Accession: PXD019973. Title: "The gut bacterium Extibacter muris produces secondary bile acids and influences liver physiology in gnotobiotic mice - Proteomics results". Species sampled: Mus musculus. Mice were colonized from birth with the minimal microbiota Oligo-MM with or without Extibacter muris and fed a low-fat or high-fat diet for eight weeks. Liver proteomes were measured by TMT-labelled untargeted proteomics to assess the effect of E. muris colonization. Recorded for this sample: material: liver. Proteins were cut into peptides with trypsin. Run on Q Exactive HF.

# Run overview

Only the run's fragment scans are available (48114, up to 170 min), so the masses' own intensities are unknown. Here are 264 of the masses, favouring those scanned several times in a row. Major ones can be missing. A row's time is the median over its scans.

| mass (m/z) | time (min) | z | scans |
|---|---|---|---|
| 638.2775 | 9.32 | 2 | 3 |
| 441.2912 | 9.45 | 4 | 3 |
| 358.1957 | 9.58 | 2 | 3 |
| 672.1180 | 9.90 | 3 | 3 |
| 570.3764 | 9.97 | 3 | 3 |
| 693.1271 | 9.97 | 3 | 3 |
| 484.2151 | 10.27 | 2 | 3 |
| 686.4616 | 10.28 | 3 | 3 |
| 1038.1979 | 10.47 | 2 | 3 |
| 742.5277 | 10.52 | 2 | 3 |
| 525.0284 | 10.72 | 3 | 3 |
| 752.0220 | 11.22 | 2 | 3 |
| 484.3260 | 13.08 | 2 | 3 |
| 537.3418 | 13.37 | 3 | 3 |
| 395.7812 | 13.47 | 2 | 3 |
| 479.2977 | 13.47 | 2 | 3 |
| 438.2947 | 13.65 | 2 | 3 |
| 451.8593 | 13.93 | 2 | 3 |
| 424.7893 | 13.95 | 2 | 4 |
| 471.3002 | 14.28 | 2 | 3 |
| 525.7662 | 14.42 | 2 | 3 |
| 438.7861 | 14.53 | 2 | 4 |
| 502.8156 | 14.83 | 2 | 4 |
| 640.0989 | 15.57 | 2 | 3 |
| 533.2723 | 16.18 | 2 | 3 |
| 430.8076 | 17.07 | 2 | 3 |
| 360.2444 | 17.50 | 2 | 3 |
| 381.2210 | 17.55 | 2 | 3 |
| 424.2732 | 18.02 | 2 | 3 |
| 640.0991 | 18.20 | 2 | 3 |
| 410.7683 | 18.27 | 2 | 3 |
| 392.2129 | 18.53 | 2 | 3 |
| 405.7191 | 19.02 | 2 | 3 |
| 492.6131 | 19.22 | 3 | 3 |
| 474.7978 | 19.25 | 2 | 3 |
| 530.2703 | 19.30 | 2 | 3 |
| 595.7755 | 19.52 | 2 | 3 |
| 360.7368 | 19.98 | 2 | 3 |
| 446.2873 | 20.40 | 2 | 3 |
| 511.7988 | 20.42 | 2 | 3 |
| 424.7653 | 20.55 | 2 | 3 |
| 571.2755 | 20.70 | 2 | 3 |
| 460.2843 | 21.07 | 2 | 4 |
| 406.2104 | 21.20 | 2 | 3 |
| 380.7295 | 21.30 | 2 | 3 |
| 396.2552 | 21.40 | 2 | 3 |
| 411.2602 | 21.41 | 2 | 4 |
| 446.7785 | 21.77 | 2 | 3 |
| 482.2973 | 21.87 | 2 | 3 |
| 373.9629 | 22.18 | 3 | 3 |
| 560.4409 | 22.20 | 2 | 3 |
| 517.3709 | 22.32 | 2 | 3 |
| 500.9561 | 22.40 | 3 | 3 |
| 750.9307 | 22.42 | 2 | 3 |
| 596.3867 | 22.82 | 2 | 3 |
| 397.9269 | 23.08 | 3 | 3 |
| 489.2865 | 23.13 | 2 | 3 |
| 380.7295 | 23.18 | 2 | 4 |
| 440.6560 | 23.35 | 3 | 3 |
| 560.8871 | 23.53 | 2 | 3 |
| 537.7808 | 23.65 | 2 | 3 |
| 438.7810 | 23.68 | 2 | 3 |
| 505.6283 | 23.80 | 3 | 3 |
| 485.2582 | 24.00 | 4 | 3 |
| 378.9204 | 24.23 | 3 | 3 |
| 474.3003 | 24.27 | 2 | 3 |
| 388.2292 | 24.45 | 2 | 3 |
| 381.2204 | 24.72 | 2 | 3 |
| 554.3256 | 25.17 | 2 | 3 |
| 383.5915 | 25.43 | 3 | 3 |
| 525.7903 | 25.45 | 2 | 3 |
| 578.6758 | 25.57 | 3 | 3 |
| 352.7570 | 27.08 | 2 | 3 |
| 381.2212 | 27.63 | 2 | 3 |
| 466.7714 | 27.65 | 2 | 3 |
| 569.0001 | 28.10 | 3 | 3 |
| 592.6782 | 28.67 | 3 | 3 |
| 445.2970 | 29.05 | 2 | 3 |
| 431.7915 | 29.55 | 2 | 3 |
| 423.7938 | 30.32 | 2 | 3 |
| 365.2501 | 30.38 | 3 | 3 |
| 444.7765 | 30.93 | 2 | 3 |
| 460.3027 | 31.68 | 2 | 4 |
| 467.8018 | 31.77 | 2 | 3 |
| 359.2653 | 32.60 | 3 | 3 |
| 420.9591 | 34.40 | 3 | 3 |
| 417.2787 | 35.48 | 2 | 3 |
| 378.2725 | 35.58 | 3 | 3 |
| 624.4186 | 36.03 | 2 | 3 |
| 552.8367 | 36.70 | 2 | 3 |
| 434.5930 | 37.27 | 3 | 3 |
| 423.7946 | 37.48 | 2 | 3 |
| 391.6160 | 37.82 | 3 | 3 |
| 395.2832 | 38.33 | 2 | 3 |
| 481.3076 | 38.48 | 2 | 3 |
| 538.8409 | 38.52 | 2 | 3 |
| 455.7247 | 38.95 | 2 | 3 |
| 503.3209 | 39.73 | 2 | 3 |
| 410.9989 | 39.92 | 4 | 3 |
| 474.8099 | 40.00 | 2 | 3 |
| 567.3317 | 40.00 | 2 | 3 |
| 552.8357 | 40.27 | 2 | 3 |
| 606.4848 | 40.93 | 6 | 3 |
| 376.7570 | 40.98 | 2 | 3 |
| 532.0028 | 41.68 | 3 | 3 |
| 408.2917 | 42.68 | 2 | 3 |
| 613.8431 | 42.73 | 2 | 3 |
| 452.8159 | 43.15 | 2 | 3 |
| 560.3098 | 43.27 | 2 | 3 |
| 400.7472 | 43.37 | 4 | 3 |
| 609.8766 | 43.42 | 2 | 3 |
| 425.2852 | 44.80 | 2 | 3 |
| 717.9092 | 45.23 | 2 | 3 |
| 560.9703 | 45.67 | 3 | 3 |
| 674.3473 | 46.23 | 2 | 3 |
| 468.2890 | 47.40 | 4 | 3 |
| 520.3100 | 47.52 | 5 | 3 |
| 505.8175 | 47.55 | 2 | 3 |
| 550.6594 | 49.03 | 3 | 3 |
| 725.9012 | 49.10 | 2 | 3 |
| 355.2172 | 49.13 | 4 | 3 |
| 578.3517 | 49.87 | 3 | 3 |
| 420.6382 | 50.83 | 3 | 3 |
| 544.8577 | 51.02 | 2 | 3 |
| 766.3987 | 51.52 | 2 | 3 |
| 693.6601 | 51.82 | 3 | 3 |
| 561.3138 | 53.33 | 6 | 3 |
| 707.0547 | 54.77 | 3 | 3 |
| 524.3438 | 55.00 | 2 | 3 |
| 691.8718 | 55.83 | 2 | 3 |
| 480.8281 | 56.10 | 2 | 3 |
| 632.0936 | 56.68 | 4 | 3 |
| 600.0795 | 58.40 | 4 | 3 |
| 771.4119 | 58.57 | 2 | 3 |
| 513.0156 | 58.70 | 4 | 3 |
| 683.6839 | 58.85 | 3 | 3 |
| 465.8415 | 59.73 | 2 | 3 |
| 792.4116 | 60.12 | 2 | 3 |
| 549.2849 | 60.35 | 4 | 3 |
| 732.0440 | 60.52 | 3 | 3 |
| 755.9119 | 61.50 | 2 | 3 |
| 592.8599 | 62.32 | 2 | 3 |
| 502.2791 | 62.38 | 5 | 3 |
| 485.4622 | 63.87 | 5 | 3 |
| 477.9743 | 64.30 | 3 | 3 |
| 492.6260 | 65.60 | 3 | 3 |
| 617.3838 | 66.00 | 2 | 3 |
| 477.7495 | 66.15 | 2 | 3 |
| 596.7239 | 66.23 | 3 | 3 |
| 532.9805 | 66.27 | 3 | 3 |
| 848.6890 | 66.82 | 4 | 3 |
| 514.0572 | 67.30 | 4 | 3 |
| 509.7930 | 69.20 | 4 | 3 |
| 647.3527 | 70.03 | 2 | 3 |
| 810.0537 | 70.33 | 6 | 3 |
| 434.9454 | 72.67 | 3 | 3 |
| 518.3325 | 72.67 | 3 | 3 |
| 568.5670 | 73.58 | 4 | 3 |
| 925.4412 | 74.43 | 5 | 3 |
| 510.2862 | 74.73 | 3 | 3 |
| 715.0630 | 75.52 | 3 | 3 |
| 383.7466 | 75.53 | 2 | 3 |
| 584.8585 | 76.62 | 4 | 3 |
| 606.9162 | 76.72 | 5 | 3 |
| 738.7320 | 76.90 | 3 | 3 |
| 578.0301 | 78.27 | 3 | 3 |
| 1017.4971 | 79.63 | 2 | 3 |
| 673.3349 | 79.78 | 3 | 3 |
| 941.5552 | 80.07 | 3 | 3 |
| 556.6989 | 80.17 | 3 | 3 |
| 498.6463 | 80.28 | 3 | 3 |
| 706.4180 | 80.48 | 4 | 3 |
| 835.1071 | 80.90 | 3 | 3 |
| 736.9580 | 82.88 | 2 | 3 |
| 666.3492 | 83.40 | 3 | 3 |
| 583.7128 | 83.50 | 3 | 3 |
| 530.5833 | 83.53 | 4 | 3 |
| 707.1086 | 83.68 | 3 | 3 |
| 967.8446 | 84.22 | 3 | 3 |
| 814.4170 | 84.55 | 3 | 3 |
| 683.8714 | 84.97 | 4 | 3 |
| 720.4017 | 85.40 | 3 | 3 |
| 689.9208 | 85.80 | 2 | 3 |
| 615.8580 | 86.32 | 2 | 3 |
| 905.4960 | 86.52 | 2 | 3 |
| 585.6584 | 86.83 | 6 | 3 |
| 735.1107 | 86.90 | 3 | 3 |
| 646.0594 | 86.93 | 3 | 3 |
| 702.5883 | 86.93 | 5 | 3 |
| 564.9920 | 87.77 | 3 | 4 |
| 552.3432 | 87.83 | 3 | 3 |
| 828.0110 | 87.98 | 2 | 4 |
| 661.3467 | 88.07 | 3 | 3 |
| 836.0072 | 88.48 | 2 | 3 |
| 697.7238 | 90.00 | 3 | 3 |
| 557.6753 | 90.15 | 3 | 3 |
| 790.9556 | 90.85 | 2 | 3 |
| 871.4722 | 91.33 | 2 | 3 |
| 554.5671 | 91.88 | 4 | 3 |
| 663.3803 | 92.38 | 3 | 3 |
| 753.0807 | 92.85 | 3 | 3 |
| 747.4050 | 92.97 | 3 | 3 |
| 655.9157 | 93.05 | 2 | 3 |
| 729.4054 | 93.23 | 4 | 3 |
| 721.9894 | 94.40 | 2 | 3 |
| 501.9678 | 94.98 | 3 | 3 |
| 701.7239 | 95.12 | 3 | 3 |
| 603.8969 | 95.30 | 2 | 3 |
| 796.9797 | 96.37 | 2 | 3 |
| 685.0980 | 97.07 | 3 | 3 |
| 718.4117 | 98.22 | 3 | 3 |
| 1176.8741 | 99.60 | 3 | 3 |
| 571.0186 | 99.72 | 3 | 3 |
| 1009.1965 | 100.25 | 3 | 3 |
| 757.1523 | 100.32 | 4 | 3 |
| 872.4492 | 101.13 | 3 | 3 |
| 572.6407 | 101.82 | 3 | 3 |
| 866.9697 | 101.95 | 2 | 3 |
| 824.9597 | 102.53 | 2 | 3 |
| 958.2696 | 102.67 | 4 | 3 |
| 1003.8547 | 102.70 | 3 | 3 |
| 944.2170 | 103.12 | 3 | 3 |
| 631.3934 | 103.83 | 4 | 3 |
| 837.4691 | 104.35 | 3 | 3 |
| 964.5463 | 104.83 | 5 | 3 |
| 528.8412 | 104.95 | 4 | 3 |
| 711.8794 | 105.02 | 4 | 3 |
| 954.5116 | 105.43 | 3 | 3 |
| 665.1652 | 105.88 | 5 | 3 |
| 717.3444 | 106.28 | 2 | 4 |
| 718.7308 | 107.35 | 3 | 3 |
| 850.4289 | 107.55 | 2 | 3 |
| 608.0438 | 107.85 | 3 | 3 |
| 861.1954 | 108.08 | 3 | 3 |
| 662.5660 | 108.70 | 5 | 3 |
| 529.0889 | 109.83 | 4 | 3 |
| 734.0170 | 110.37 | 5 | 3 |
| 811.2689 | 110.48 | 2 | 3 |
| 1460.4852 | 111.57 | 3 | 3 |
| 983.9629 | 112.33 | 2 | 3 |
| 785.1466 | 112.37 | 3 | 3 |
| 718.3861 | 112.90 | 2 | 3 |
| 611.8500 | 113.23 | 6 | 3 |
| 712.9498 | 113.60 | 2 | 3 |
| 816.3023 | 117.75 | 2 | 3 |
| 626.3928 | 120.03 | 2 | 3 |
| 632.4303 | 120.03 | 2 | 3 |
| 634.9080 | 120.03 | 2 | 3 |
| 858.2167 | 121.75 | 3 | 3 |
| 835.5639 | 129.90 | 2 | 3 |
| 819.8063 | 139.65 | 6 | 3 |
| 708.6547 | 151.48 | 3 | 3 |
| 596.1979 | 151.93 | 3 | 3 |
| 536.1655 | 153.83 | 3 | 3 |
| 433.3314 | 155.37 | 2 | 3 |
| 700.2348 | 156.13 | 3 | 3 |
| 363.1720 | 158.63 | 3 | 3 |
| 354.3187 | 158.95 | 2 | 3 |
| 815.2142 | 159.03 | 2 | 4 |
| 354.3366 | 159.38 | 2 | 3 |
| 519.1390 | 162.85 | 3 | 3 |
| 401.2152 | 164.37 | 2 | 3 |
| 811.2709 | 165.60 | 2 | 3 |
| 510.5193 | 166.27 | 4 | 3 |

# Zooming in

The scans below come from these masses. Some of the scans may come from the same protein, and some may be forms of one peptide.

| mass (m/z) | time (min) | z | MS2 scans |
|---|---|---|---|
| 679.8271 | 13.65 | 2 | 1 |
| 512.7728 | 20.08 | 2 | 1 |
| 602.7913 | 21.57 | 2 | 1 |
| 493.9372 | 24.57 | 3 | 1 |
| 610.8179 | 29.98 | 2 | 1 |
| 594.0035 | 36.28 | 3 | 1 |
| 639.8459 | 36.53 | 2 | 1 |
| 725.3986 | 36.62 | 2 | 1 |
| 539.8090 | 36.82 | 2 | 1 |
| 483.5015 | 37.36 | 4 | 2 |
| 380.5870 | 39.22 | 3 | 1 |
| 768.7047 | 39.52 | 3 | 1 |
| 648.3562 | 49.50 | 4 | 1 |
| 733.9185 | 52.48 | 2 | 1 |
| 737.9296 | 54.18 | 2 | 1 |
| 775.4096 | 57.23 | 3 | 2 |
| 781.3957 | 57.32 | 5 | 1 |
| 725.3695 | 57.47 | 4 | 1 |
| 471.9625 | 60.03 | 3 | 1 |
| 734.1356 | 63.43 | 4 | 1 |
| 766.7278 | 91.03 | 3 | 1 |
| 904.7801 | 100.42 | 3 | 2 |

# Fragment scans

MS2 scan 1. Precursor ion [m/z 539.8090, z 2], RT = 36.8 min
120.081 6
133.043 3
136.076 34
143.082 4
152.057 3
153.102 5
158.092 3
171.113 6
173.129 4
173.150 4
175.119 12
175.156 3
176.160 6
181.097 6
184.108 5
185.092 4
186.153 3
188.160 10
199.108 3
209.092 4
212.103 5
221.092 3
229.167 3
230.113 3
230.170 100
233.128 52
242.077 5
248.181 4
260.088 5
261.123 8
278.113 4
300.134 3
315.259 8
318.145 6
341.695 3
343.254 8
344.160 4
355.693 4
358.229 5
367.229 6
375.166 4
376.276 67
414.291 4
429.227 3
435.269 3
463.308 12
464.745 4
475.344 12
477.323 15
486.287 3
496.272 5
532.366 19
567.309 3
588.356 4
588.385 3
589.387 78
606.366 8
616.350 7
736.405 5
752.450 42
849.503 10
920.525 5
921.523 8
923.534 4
Annotated peaks: 230.170 tag ion; 589.387 y4; 376.276 y1; 752.450 y5; 136.076 Y immonium; 532.366 y3; 475.344 y2; 849.503 y6; 318.145 int(PYG); 212.103 b3-H2O; 375.166 int(PYGG); 278.113 int(YGG); 230.113 b3
Interpretation: GATPYGGVK[+229.1629]
Posterior probability: 99%
Other contenders: none

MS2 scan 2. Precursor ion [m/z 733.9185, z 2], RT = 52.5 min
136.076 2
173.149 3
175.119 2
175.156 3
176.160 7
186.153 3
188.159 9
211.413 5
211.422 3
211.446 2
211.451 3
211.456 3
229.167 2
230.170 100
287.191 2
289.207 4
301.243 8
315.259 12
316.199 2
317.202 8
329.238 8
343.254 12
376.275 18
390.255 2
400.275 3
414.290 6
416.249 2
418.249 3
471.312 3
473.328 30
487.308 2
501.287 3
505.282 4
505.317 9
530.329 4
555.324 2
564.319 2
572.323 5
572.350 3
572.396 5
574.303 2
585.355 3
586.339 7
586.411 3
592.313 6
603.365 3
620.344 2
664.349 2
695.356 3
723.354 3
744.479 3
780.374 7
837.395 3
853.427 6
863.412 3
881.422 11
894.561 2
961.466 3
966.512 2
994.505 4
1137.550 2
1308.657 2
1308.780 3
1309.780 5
Annotated peaks: 230.170 tag ion; 473.328 y2; 376.275 y1; 881.422 b7; 317.202 b1; 780.374 b6; 592.313 b4; 853.427 a7; 505.282 b3; 994.505 b8; 289.207 a1; 418.249 b2; 586.411 y3; 695.356 a5; 863.412 b7-H2O; 723.354 b5; 744.479 y5; 564.319 a4; 390.255 a2; 574.303 b4-H2O; 966.512 a8
Interpretation: [+229.1629]-STSSMGTLPK[+229.1629]
Posterior probability: 99%
Other contenders: none

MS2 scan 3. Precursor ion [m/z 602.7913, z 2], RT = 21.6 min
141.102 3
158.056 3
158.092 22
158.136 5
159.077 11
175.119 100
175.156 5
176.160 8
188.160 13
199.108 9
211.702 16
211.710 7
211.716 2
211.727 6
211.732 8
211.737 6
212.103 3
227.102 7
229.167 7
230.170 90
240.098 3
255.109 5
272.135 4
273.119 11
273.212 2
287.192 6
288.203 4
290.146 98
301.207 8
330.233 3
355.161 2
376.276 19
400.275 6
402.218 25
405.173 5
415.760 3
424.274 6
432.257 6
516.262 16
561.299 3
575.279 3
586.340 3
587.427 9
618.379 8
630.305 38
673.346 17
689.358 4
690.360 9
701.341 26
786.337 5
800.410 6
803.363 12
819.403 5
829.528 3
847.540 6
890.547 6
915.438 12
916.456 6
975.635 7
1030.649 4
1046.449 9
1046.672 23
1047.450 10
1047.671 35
Annotated peaks: 175.119 y1; 290.146 y2; 230.170 tag ion; 630.305 b4; 701.341 b5; 402.218 b2; 158.092 y1-NH3; 673.346 a5; 516.262 b3; 803.363 y7; 915.438 b7; 273.119 y2-NH3; 800.410 b6; 287.192 b1; 786.337 y7-NH3; 405.173 y3; 272.135 y2-H2O; 575.279 y5
Interpretation: [+229.1629]-GDNNAVDDR
Posterior probability: 99%
Other contenders: none

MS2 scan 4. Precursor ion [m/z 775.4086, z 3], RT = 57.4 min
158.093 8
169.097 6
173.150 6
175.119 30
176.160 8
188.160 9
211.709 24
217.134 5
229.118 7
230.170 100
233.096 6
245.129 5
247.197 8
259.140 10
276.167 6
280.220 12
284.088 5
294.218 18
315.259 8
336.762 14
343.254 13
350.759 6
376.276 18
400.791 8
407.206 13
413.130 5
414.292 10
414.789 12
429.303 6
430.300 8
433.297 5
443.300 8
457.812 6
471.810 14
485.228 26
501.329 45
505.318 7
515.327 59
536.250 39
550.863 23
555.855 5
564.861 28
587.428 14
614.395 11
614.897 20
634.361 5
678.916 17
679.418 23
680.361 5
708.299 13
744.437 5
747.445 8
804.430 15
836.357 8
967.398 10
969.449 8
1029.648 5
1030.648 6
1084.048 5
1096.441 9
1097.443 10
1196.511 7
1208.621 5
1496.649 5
Annotated peaks: 230.170 tag ion; 515.327 b6++; 536.250 y4; 175.119 y1; 564.861 b7++; 679.418 b9++ iso1; 614.897 b8++ iso1; 294.218 b1++; 678.916 b9++; 587.428 b1; 471.810 b5++; 407.206 y3; 708.299 y6; 414.789 b3++; 614.395 b8++; 967.398 y8; 1097.443 y9 iso1; 259.140 y2-NH3; 1096.441 y9; 443.300 b4++; 836.357 y7; 158.093 y1-NH3; 276.167 y2; 1030.648 b6 iso1; 350.759 b2++; 555.855 b7-H2O++; 1029.648 b6; 744.437 b10++
Interpretation: [+229.1629]-K[+229.1629]IQGGSVVEMQGDEMTR at M+1
Posterior probability: 90%
Other contenders: none

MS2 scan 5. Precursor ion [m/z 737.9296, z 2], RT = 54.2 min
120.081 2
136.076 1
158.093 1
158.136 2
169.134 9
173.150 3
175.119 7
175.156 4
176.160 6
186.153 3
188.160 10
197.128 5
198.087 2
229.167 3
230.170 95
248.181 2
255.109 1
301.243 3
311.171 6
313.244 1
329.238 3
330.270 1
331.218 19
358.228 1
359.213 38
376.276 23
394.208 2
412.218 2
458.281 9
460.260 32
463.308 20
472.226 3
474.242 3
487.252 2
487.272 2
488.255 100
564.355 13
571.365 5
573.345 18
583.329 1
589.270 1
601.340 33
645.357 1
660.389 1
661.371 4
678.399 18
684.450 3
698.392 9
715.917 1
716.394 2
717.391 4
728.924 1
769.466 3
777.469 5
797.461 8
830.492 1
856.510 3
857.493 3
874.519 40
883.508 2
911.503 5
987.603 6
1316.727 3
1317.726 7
Annotated peaks: 488.255 b2; 230.170 tag ion; 874.519 y6; 359.213 b1; 601.340 b3; 460.260 a2; 376.276 y1; 463.308 y2; 331.218 a1; 678.399 y4; 573.345 a3; 564.355 y3; 169.134 int(PV-CO); 698.392 b4; 797.461 b5; 987.603 y7; 311.171 int(PVN); 911.503 b6; 197.128 int(PV); 777.469 y5; 661.371 y4-NH3; 857.493 y6-NH3; 769.466 a5; 856.510 y6-H2O; 883.508 a6; 412.218 int(PVNT); 728.924 precursor-H2O++; 583.329 b3-H2O; 660.389 y4-H2O
Interpretation: [+229.1629]-EELPVNTSK[+229.1629]
Posterior probability: 99%
Other contenders: none

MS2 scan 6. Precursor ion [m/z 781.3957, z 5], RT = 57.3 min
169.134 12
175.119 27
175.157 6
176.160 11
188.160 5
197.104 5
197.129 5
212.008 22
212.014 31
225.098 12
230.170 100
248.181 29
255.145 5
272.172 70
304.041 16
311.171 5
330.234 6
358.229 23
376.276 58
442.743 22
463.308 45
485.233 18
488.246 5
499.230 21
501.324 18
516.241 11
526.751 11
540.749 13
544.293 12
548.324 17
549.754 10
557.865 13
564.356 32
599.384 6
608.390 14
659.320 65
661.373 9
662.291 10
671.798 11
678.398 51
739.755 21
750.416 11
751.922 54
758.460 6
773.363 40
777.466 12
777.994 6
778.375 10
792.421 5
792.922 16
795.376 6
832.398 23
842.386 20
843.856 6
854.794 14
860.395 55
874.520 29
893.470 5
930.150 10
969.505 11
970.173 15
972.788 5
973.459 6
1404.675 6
Against scan 5, the neutral mass is about 2428.10 Da heavier. Recurring here: scan 5's y1, y2, y3, y4, y5 and y6.
Annotated peaks: 230.170 tag ion; 659.320 b4; 376.276 y1; 860.395 b6; 751.922 y11++; 678.398 y4; 463.308 y2; 773.363 b5; 564.356 y3; 874.520 y6; 832.398 a6; 358.229 b1; 499.230 b7++; 739.755 y15+++; 842.386 b6-H2O; 854.794 y18+++; 540.749 b8-H2O++; 169.134 int(PV-CO); 777.466 y5; 225.098 int(SH); 544.293 b3; 516.241 int(TREE); 969.505 y21+++; 549.754 b8++; 662.291 b10-H2O++; 661.373 y4-NH3; 777.994 precursor-NH3^5; 843.856 b13++; 330.234 a1; 197.104 int(SH-CO); 311.171 int(PVN); 197.129 int(PV); 972.788 b21+++
Interpretation: [+229.1629]-QGEDNSHTQDTEDLEK[+229.1629]DTREELPVNTSK[+229.1629]
Posterior probability: 99%
Other contenders: none

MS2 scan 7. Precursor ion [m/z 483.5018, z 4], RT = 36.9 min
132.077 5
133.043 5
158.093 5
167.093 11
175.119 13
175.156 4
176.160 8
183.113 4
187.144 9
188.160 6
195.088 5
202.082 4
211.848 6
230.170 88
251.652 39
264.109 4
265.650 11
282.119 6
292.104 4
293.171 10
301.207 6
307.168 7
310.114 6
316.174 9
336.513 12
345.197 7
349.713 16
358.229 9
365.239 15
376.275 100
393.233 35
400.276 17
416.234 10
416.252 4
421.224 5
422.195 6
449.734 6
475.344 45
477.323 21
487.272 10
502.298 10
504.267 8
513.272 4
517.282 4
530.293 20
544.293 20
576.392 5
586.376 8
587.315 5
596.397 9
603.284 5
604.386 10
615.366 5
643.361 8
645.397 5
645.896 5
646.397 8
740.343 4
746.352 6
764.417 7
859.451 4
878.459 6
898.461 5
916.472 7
Annotated peaks: 376.275 y1; 230.170 tag ion; 475.344 y2; 393.233 b1; 530.293 b2; 365.239 a1; 265.650 b2++; 167.093 int(GH-CO); 604.386 y3; 502.298 a2; 316.174 b3++; 586.376 y3-H2O; 764.417 y4; 307.168 b3-H2O++; 916.472 b6; 310.114 int(N[+0.9840]GH); 449.734 b6-H2O++; 878.459 y5; 195.088 int(GH); 421.224 b5-H2O++; 898.461 b6-H2O; 133.043 C(cam) immonium; 859.451 b5
Interpretation: [+229.1629]-YHTIN[+0.9840]GHNC[+57.0215]EVK[+229.1629]
Posterior probability: 98%
Other contenders: none

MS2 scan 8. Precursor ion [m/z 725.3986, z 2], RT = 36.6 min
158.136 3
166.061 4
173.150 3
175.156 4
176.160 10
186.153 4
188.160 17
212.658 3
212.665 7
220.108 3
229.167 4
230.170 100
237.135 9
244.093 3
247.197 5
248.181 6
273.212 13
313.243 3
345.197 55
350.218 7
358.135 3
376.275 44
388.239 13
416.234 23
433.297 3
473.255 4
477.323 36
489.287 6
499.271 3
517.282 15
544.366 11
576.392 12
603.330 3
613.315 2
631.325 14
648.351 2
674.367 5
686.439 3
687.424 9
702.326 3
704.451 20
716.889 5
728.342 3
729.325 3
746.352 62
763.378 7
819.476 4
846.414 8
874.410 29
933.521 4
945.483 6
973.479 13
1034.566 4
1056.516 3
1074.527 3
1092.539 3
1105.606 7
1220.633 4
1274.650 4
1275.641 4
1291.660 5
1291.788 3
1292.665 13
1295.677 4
Annotated peaks: 230.170 tag ion; 746.352 b5; 345.197 b1; 376.275 y1; 477.323 y2; 874.410 b6; 416.234 b2; 704.451 y4; 517.282 b3; 631.325 b4; 973.479 b7; 388.239 a2; 576.392 y3; 687.424 y4-NH3; 846.414 a6; 1105.606 y8; 489.287 a3; 945.483 a7; 716.889 precursor-NH3++; 933.521 y6; 1034.566 y7; 819.476 y5; 1074.527 b8; 728.342 b5-H2O; 603.330 a4; 729.325 b5-NH3; 1056.516 b8-H2O; 686.439 y4-H2O; 358.135 int(NDQ); 499.271 b3-H2O; 244.093 int(DQ); 613.315 b4-H2O
Interpretation: [+229.1629]-DATNDQVTK[+229.1629]
Posterior probability: 99%
Other contenders: none

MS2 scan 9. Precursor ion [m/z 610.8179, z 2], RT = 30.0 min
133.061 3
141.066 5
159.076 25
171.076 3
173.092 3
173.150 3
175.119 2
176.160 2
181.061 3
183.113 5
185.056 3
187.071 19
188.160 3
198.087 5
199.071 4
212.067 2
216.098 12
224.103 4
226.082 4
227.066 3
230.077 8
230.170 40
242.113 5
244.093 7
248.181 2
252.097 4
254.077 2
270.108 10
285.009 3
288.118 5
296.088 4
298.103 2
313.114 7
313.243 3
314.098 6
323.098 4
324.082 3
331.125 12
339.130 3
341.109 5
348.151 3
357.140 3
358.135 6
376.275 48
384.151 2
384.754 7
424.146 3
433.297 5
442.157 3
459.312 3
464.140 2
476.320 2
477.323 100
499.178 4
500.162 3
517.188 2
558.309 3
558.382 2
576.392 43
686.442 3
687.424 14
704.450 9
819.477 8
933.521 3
Relative to scan 8, this peptide measures about 229.16 Da lighter. Recurring here: that scan's y1, y2, y3, y4, y5 and y6. Moved by the same mass: scan 8's b2 to 187.071, b3 to 288.118, b5 to 517.188.
Annotated peaks: 477.323 y2; 376.275 y1; 576.392 y3; 230.170 tag ion; 159.076 a2; 187.071 b2; 687.424 y4-NH3; 331.125 int(TND); 216.098 int(TN); 270.108 b3-H2O; 704.450 y4; 230.077 int(ND); 819.477 y5; 313.114 int(TND-H2O); 244.093 int(DQ); 358.135 int(NDQ); 288.118 b3; 198.087 int(TN-H2O); 499.178 b5-H2O; 459.312 y2-H2O; 173.092 int(AT); 686.442 y4-H2O; 500.162 b5-NH3; 933.521 y6; 384.151 b4-H2O; 558.382 y3-H2O; 517.188 b5
Interpretation: DATNDQVTK[+229.1629]
Posterior probability: 99%
Other contenders: none

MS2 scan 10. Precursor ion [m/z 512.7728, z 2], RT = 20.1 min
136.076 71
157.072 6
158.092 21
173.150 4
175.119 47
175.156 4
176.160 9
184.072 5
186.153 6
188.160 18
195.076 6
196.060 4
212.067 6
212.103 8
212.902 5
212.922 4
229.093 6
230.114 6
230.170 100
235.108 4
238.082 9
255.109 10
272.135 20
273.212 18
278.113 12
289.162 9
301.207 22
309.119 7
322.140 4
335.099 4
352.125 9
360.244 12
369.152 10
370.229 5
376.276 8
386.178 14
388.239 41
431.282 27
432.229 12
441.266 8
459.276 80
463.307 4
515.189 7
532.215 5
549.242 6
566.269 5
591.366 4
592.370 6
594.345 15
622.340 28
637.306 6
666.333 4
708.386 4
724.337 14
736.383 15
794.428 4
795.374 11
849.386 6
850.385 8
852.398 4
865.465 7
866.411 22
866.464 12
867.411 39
Annotated peaks: 230.170 tag ion; 459.276 b3; 136.076 Y immonium; 175.119 y1; 388.239 b2; 622.340 b4; 431.282 a3; 301.207 b1; 158.092 y1-NH3; 272.135 y2-NH3; 273.212 a1; 736.383 b5; 594.345 a4; 724.337 y6; 386.178 y3-NH3; 360.244 a2; 278.113 int(YN); 289.162 y2; 441.266 b3-H2O; 549.242 y4-NH3; 229.093 int(NN); 637.306 y5; 566.269 y4; 370.229 b2-H2O; 708.386 a5; 235.108 int(AY); 322.140 int(SAY)
Interpretation: [+229.1629]-ASAYNNR
Posterior probability: 99%
Other contenders: none

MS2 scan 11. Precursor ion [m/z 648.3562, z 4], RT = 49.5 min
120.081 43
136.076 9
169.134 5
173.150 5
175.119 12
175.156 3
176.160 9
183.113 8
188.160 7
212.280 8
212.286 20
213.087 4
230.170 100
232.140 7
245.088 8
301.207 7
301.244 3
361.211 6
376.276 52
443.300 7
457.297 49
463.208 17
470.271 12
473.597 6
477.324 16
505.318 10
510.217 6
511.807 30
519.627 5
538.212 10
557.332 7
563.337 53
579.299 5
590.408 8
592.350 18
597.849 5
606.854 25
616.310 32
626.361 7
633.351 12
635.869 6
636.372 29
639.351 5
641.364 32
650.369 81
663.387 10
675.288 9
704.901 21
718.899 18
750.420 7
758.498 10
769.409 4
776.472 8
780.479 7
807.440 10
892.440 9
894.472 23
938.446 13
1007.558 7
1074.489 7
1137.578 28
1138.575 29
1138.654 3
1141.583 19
Annotated peaks: 230.170 tag ion; 650.369 b9++; 563.337 b7++; 376.276 y1; 457.297 b5++; 120.081 F immonium; 641.364 b9-H2O++; 606.854 b8++; 894.472 y7; 718.899 b10++; 592.350 y3; 505.318 y2; 663.387 y4; 807.440 y6; 1007.558 y8; 301.207 b1; 750.420 y5; 597.849 b8-H2O++; 213.087 int(PD)
Interpretation: [+229.1629]-ATGPK[+229.1629]PDSSHFISGSASEK[+229.1629]
Posterior probability: 99%
Other contenders: none

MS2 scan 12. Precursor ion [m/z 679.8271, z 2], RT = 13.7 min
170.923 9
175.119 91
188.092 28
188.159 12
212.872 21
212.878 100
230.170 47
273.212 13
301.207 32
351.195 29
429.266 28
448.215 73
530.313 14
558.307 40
Annotated peaks: 175.119 y1; 448.215 y4; 230.170 tag ion; 558.307 b3; 301.207 b1; 429.266 b2; 530.313 a3; 273.212 a1
Interpretation: [+229.1629]-AQEHTDTGDR
Posterior probability: 99%
Other contenders: none

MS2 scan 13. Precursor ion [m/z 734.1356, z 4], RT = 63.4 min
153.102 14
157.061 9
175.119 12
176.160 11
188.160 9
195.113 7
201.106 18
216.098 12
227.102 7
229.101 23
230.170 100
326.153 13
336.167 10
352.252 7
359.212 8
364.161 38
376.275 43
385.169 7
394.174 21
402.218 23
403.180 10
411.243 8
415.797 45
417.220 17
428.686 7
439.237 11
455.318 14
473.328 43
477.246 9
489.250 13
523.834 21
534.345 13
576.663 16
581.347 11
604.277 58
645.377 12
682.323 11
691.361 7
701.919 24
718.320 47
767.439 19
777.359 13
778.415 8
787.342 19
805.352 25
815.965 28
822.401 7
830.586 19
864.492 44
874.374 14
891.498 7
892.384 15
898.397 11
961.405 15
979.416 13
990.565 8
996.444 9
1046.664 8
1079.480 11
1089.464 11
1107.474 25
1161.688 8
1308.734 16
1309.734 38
Annotated peaks: 230.170 tag ion; 604.277 b4; 718.320 b5; 415.797 y3++; 864.492 y11++; 376.275 y1; 473.328 y2; 815.965 y10++; 1107.474 b9; 805.352 b6; 701.919 y8++; 402.218 b2; 229.101 int(PM); 523.834 y5++; 830.586 y3; 767.439 y9++; 787.342 b6-H2O; 201.106 int(PM-CO); 576.663 y11+++; 892.384 b7; 961.405 b8-H2O; 455.318 y2-H2O; 874.374 b7-H2O; 979.416 b8; 489.250 b3; 777.359 a6; 326.153 int(PPM); 645.377 y7++; 216.098 int(SQ); 581.347 y6++; 1079.480 a9; 682.323 int(PPMLQD); 1089.464 b9-H2O; 439.237 int(PPML); 1046.664 y5; 1161.688 y6; 195.113 int(PP)
Interpretation: [+229.1629]-GDSDNSSSQVPPMLQDTDK[+229.1629]PK[+229.1629]
Posterior probability: 99%
Other contenders: none

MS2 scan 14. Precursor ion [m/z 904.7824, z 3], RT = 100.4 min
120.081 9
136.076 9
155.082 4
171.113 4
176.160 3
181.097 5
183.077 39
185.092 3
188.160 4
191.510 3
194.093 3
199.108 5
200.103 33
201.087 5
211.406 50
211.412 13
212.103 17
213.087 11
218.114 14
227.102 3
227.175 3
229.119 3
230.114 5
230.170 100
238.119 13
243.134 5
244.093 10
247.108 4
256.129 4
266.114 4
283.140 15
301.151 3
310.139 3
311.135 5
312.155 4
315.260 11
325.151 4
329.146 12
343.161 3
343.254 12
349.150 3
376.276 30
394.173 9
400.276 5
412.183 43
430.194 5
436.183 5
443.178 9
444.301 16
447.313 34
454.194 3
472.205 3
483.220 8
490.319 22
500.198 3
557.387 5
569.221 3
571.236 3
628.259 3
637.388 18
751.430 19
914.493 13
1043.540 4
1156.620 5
Annotated peaks: 230.170 tag ion; 412.183 b4-H2O; 183.077 b2-H2O; 376.276 y1; 490.319 y2; 751.430 y4; 637.388 y3; 914.493 y5; 238.119 int(GPT-H2O); 329.146 b3; 136.076 Y immonium; 120.081 F immonium; 443.178 int(PTED); 483.220 b5-H2O; 430.194 b4; 201.087 b2; 311.135 b3-H2O; 1156.620 y7; 1043.540 y6; 256.129 int(GPT); 472.205 int(EDQV); 301.151 a3; 571.236 b6-NH3; 343.161 int(DQV); 628.259 b7-NH3
Interpretation: [+42.0106]-SAQTASGPTEDQVEILEYNFNK[+229.1629]
Posterior probability: 90%
Other contenders: none

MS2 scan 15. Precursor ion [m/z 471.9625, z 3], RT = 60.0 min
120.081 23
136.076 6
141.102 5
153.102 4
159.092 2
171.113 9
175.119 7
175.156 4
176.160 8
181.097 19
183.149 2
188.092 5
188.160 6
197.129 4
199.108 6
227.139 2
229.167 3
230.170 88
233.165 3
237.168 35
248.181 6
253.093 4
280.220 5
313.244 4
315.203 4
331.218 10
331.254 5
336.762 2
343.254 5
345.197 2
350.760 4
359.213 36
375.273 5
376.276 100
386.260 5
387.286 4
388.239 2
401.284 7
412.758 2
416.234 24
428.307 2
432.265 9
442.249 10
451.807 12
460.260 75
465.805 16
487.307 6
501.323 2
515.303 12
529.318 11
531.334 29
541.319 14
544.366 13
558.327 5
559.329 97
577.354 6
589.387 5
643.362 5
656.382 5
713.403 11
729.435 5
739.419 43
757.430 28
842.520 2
Annotated peaks: 376.276 y1; 559.329 b3; 230.170 tag ion; 460.260 b2; 739.419 b5-H2O; 359.213 b1; 237.168 y2++; 531.334 a3; 757.430 b5; 181.097 int(PT-H2O); 541.319 b3-H2O; 544.366 y3; 442.249 b2-H2O; 331.218 a1; 171.113 int(PT-CO); 432.265 a2; 199.108 int(PT); 729.435 a5; 656.382 b4; 197.129 int(VP)
Interpretation: [+229.1629]-ETVPTLAPK[+229.1629]
Posterior probability: 99%
Other contenders: none

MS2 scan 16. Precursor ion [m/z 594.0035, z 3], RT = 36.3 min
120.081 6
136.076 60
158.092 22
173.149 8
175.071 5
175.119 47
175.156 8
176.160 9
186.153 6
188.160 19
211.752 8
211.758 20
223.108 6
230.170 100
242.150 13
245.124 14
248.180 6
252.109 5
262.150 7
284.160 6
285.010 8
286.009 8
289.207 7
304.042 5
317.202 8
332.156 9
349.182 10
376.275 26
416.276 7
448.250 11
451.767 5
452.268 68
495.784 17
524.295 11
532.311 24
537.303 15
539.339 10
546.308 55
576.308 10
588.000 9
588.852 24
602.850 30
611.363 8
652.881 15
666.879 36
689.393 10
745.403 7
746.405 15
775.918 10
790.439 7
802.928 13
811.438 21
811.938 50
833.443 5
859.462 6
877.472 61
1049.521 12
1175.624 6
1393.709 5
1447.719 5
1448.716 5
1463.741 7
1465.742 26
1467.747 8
Annotated peaks: 230.170 tag ion; 452.268 b5++; 877.472 y8; 546.308 b7++; 175.119 y1; 666.879 b9++; 602.850 b8++; 158.092 y1-NH3; 495.784 b6++; 537.303 b7-H2O++; 245.124 y2-NH3; 242.150 int(LQ); 1049.521 y10; 448.250 y4; 689.393 y6; 349.182 y3; 576.308 y5; 332.156 y3-NH3; 588.000 precursor-H2O+++; 317.202 b1; 289.207 a1; 790.439 y7; 262.150 y2; 859.462 y8-H2O; 175.071 int(SS)
Interpretation: [+229.1629]-SGK[+229.1629]GDSTLQVSSR
Posterior probability: 99%
Other contenders: none

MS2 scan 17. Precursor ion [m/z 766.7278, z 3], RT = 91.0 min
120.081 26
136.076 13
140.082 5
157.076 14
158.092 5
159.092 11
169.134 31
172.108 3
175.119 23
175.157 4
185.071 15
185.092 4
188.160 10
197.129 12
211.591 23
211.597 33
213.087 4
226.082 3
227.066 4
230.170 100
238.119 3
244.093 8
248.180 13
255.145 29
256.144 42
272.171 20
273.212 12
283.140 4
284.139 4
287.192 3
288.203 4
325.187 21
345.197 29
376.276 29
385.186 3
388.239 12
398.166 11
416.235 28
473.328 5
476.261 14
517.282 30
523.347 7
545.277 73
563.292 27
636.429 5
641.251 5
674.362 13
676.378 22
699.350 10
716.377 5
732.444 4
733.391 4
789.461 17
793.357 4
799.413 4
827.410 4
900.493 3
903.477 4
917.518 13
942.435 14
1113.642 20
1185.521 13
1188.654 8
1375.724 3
Annotated peaks: 230.170 tag ion; 545.277 b3; 169.134 int(PV-CO); 517.282 a3; 255.145 y2-NH3; 416.235 b2; 563.292 y5; 120.081 F immonium; 175.119 y1; 676.378 y6; 325.187 int(PVQ); 1113.642 y10; 272.171 y2; 789.461 y7; 476.261 y4; 942.435 b7; 1185.521 b9; 917.518 y8; 197.129 int(PV); 388.239 a2; 398.166 int(PGQD); 699.350 b5; 244.093 int(QD); 158.092 y1-NH3; 641.251 int(PGQDQD); 185.092 int(DP-CO); 283.140 int(PGQ); 213.087 int(DP); 827.410 b6; 799.413 a6; 900.493 y8-NH3; 287.192 b1
Interpretation: [+229.1629]-GEEPGQDQDPVQLLSGFPR
Posterior probability: 90%
Other contenders: none

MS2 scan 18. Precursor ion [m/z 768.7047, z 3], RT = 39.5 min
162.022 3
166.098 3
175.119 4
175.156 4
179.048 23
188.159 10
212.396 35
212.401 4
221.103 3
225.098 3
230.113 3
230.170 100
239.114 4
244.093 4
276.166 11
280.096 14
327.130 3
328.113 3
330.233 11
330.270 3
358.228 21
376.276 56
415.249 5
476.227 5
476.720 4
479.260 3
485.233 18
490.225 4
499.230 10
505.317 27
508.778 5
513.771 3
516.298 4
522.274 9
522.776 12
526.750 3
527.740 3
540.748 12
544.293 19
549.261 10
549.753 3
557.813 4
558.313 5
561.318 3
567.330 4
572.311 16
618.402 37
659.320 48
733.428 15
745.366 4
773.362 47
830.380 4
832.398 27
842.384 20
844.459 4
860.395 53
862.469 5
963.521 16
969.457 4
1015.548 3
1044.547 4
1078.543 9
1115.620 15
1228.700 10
Compared with scan 6, this peptide measures about 1598.85 Da lighter. Shared peaks include that scan's b1, b3, b4, b5, b6, b7++, b8++ and y1.
Annotated peaks: 230.170 tag ion; 376.276 y1; 860.395 b6; 659.320 b4; 773.362 b5; 618.402 y3; 832.398 a6; 505.317 y2; 358.228 b1; 842.384 b6-H2O; 544.293 b3; 963.521 y6; 733.428 y4; 540.748 b8-H2O++; 330.233 a1; 499.230 b7++; 1078.543 y7; 862.469 y5; 415.249 b2; 844.459 y5-H2O; 745.366 a5; 239.114 int(HT); 490.225 b7-H2O++; 244.093 int(QD); 516.298 a3; 230.113 int(TQ); 549.753 b8++; 221.103 int(HT-H2O); 225.098 int(SH)
Interpretation: [+229.1629]-QGEDNSHTQDTEDLEK[+229.1629]
Posterior probability: 99%
Other contenders: none

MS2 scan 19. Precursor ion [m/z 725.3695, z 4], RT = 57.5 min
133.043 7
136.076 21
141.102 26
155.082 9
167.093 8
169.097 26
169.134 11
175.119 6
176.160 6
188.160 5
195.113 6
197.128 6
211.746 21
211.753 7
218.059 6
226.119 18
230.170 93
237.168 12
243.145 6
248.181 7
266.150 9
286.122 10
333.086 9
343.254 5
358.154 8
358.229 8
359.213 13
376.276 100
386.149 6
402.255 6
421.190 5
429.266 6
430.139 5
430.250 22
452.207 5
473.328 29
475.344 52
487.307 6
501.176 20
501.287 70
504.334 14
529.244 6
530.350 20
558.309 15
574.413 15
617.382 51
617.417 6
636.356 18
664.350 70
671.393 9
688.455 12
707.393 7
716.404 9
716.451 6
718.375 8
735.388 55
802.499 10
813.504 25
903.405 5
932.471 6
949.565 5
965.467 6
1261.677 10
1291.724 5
Annotated peaks: 376.276 y1; 230.170 tag ion; 664.350 b4; 501.287 b3; 735.388 b5; 617.382 y4; 473.328 y2; 169.097 int(AP); 141.102 int(AP-CO); 813.504 y6; 430.250 b2; 136.076 Y immonium; 530.350 y3; 636.356 a4; 359.213 b1; 237.168 y2++; 169.134 int(PV-CO); 286.122 int(PGM); 1261.677 y10; 266.150 int(APP); 155.082 int(PG); 707.393 a5; 402.255 a2; 197.128 int(PV); 195.113 int(PP); 716.451 y5
Interpretation: [+229.1629]-EAAYAPPASGNQNHPGMYPVSGPK[+229.1629]
Posterior probability: 99%
Other contenders: none

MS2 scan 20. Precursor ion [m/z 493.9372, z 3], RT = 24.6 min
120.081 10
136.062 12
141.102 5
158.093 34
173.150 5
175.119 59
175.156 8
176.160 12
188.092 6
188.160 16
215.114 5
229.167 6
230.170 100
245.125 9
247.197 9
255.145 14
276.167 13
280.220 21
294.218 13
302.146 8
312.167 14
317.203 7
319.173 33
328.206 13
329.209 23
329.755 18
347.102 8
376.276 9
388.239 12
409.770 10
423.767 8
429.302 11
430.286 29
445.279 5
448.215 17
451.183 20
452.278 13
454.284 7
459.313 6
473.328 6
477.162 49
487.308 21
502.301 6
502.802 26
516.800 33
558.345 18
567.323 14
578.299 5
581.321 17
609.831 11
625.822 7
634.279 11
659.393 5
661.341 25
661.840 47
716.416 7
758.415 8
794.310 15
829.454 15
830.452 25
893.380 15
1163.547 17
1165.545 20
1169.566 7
Annotated peaks: 230.170 tag ion; 175.119 y1; 158.093 y1-NH3; 516.800 b5++; 319.173 y3; 581.321 b6++; 448.215 y4; 893.380 y8; 794.310 y7; 294.218 b1++; 452.278 b4++; 634.279 y6; 609.831 b7++; 245.125 y2-NH3; 423.767 b3++; 347.102 int(C[+57.0215]GE); 302.146 y3-NH3
Interpretation: [+229.1629]-K[+229.1629]VC[+57.0215]GEEGSR
Posterior probability: 99%
Other contenders: none
Probably mixed in: [+229.1629]-SAVATGPR (2+, m/z 494.29): 388.239 b2; 487.308 b3; 558.345 b4; 659.393 b5; 716.416 b6

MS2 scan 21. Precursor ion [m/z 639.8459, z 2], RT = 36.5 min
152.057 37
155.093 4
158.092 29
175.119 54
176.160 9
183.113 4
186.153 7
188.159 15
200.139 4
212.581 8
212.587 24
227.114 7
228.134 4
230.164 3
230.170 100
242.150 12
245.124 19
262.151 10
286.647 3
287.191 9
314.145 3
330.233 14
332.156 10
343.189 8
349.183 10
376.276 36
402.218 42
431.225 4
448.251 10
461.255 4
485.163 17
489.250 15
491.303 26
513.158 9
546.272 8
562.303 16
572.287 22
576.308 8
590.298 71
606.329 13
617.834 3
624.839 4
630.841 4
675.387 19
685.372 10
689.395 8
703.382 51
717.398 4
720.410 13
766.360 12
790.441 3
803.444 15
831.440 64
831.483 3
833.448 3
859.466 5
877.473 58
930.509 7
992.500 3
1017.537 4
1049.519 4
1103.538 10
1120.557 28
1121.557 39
Compared with scan 16, the neutral mass is about 501.31 Da lighter. Shared peaks include that scan's y1, y2, y3, y4, y5, y6, y7 and y8.
Annotated peaks: 230.170 tag ion; 590.298 b4; 831.440 b6; 877.473 y8; 175.119 y1; 703.382 b5; 402.218 b2; 158.092 y1-NH3; 572.287 b4-H2O; 675.387 a5; 245.124 y2-NH3; 562.303 a4; 489.250 b3; 803.444 a6; 242.150 int(LQ); 448.251 y4; 685.372 b5-H2O; 332.156 y3-NH3; 349.183 y3; 262.151 y2; 287.191 b1; 689.395 y6; 576.308 y5; 930.509 b7; 859.466 y8-H2O; 431.225 y4-NH3; 630.841 precursor-H2O++; 228.134 int(QV); 461.255 a3; 1017.537 b8; 200.139 int(QV-CO); 790.441 y7; 992.500 y9
Interpretation: [+229.1629]-GDSTLQVSSR
Posterior probability: 99%
Other contenders: none

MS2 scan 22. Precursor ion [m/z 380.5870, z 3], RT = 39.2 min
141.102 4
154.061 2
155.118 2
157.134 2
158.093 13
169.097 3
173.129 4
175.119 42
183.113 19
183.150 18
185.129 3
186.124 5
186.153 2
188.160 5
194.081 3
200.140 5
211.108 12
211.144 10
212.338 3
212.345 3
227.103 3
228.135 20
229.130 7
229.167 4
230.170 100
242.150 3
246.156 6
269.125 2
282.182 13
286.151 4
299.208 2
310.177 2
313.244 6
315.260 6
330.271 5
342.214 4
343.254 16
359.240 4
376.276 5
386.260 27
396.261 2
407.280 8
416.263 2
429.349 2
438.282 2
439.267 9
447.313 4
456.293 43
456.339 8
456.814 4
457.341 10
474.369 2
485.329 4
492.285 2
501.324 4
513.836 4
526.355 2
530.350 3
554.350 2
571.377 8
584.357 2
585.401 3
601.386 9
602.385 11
Annotated peaks: 230.170 tag ion; 456.293 y4; 175.119 y1; 228.135 b2; 282.182 int(PLA); 158.093 y1-NH3; 211.108 b2-NH3; 439.267 y4-NH3; 407.280 y5++; 571.377 int(NVK[+229.1629]); 229.130 y2-NH3; 246.156 y2; 200.140 a2; 342.214 y3-NH3; 513.836 y7++; 359.240 y3; 456.814 y6++; 299.208 a3; 438.282 y4-H2O; 310.177 b3-NH3
Interpretation: LNVK[+229.1629]PLAR
Posterior probability: 99%
Other contenders: none

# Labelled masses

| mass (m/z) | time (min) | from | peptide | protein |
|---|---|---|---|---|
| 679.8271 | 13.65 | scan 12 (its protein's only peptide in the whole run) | [+229.1629]-AQEHTDTGDR | Tor1aip2 (rests on one peptide) |
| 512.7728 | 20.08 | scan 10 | [+229.1629]-ASAYNNR | Ttc36 |
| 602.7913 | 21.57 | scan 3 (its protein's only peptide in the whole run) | [+229.1629]-GDNNAVDDR | Sec11a (rests on one peptide) |
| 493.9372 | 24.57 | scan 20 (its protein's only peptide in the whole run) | [+229.1629]-K[+229.1629]VC[+57.0215]GEEGSR | Eps8l2 (rests on one peptide) |
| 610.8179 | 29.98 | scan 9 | DATNDQVTK[+229.1629] | Idh1 |
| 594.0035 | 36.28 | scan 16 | [+229.1629]-SGK[+229.1629]GDSTLQVSSR | Mtdh |
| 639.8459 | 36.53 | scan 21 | [+229.1629]-GDSTLQVSSR | Mtdh |
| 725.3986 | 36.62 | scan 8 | [+229.1629]-DATNDQVTK[+229.1629] | Idh1 |
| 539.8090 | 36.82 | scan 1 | GATPYGGVK[+229.1629] | Acat1 |
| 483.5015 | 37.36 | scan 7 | [+229.1629]-YHTIN[+0.9840]GHNC[+57.0215]EVK[+229.1629] | Hnrnpa3 |
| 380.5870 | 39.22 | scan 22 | LNVK[+229.1629]PLAR | Acat1 |
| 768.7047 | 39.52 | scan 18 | [+229.1629]-QGEDNSHTQDTEDLEK[+229.1629] | Mtdh |
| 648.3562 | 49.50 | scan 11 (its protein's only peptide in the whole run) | [+229.1629]-ATGPK[+229.1629]PDSSHFISGSASEK[+229.1629] | Lmo7 (rests on one peptide) |
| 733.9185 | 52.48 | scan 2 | [+229.1629]-STSSMGTLPK[+229.1629] | Hmgcl |
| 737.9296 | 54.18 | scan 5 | [+229.1629]-EELPVNTSK[+229.1629] | Mtdh |
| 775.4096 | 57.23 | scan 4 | [+229.1629]-K[+229.1629]IQGGSVVEMQGDEMTR at M+1 | Idh1 |
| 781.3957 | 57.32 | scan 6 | [+229.1629]-QGEDNSHTQDTEDLEK[+229.1629]DTREELPVNTSK[+229.1629] | Mtdh |
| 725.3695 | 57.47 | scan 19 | [+229.1629]-EAAYAPPASGNQNHPGMYPVSGPK[+229.1629] | Lpp |
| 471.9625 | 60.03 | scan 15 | [+229.1629]-ETVPTLAPK[+229.1629] | Pcnp |
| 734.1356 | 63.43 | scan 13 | [+229.1629]-GDSDNSSSQVPPMLQDTDK[+229.1629]PK[+229.1629] | Mtdh |
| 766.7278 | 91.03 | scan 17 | [+229.1629]-GEEPGQDQDPVQLLSGFPR | Ubxn1 |
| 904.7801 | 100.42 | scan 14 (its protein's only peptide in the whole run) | [+42.0106]-SAQTASGPTEDQVEILEYNFNK[+229.1629] | Hopx (rests on one peptide) |

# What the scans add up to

- Scans 1 and 22: 2 peptides of Acetyl-CoA acetyltransferase, mitochondrial (Acat1, Q8QZT1). These scans cover residues 163-171 and 301-308 of its 424 residues.
- Scans 4, 8 and 9: 2 peptides of Isocitrate dehydrogenase [NADP] cytoplasmic (Idh1, O88844). These scans cover residues 4-20 and 50-58 of its 414 residues.
- Scans 5, 6, 13, 16, 18 and 21: 6 peptides of Protein LYRIC (Mtdh, Q80WJ7). These scans cover residues 261-273, 449-476 and 524-544 of its 579 residues.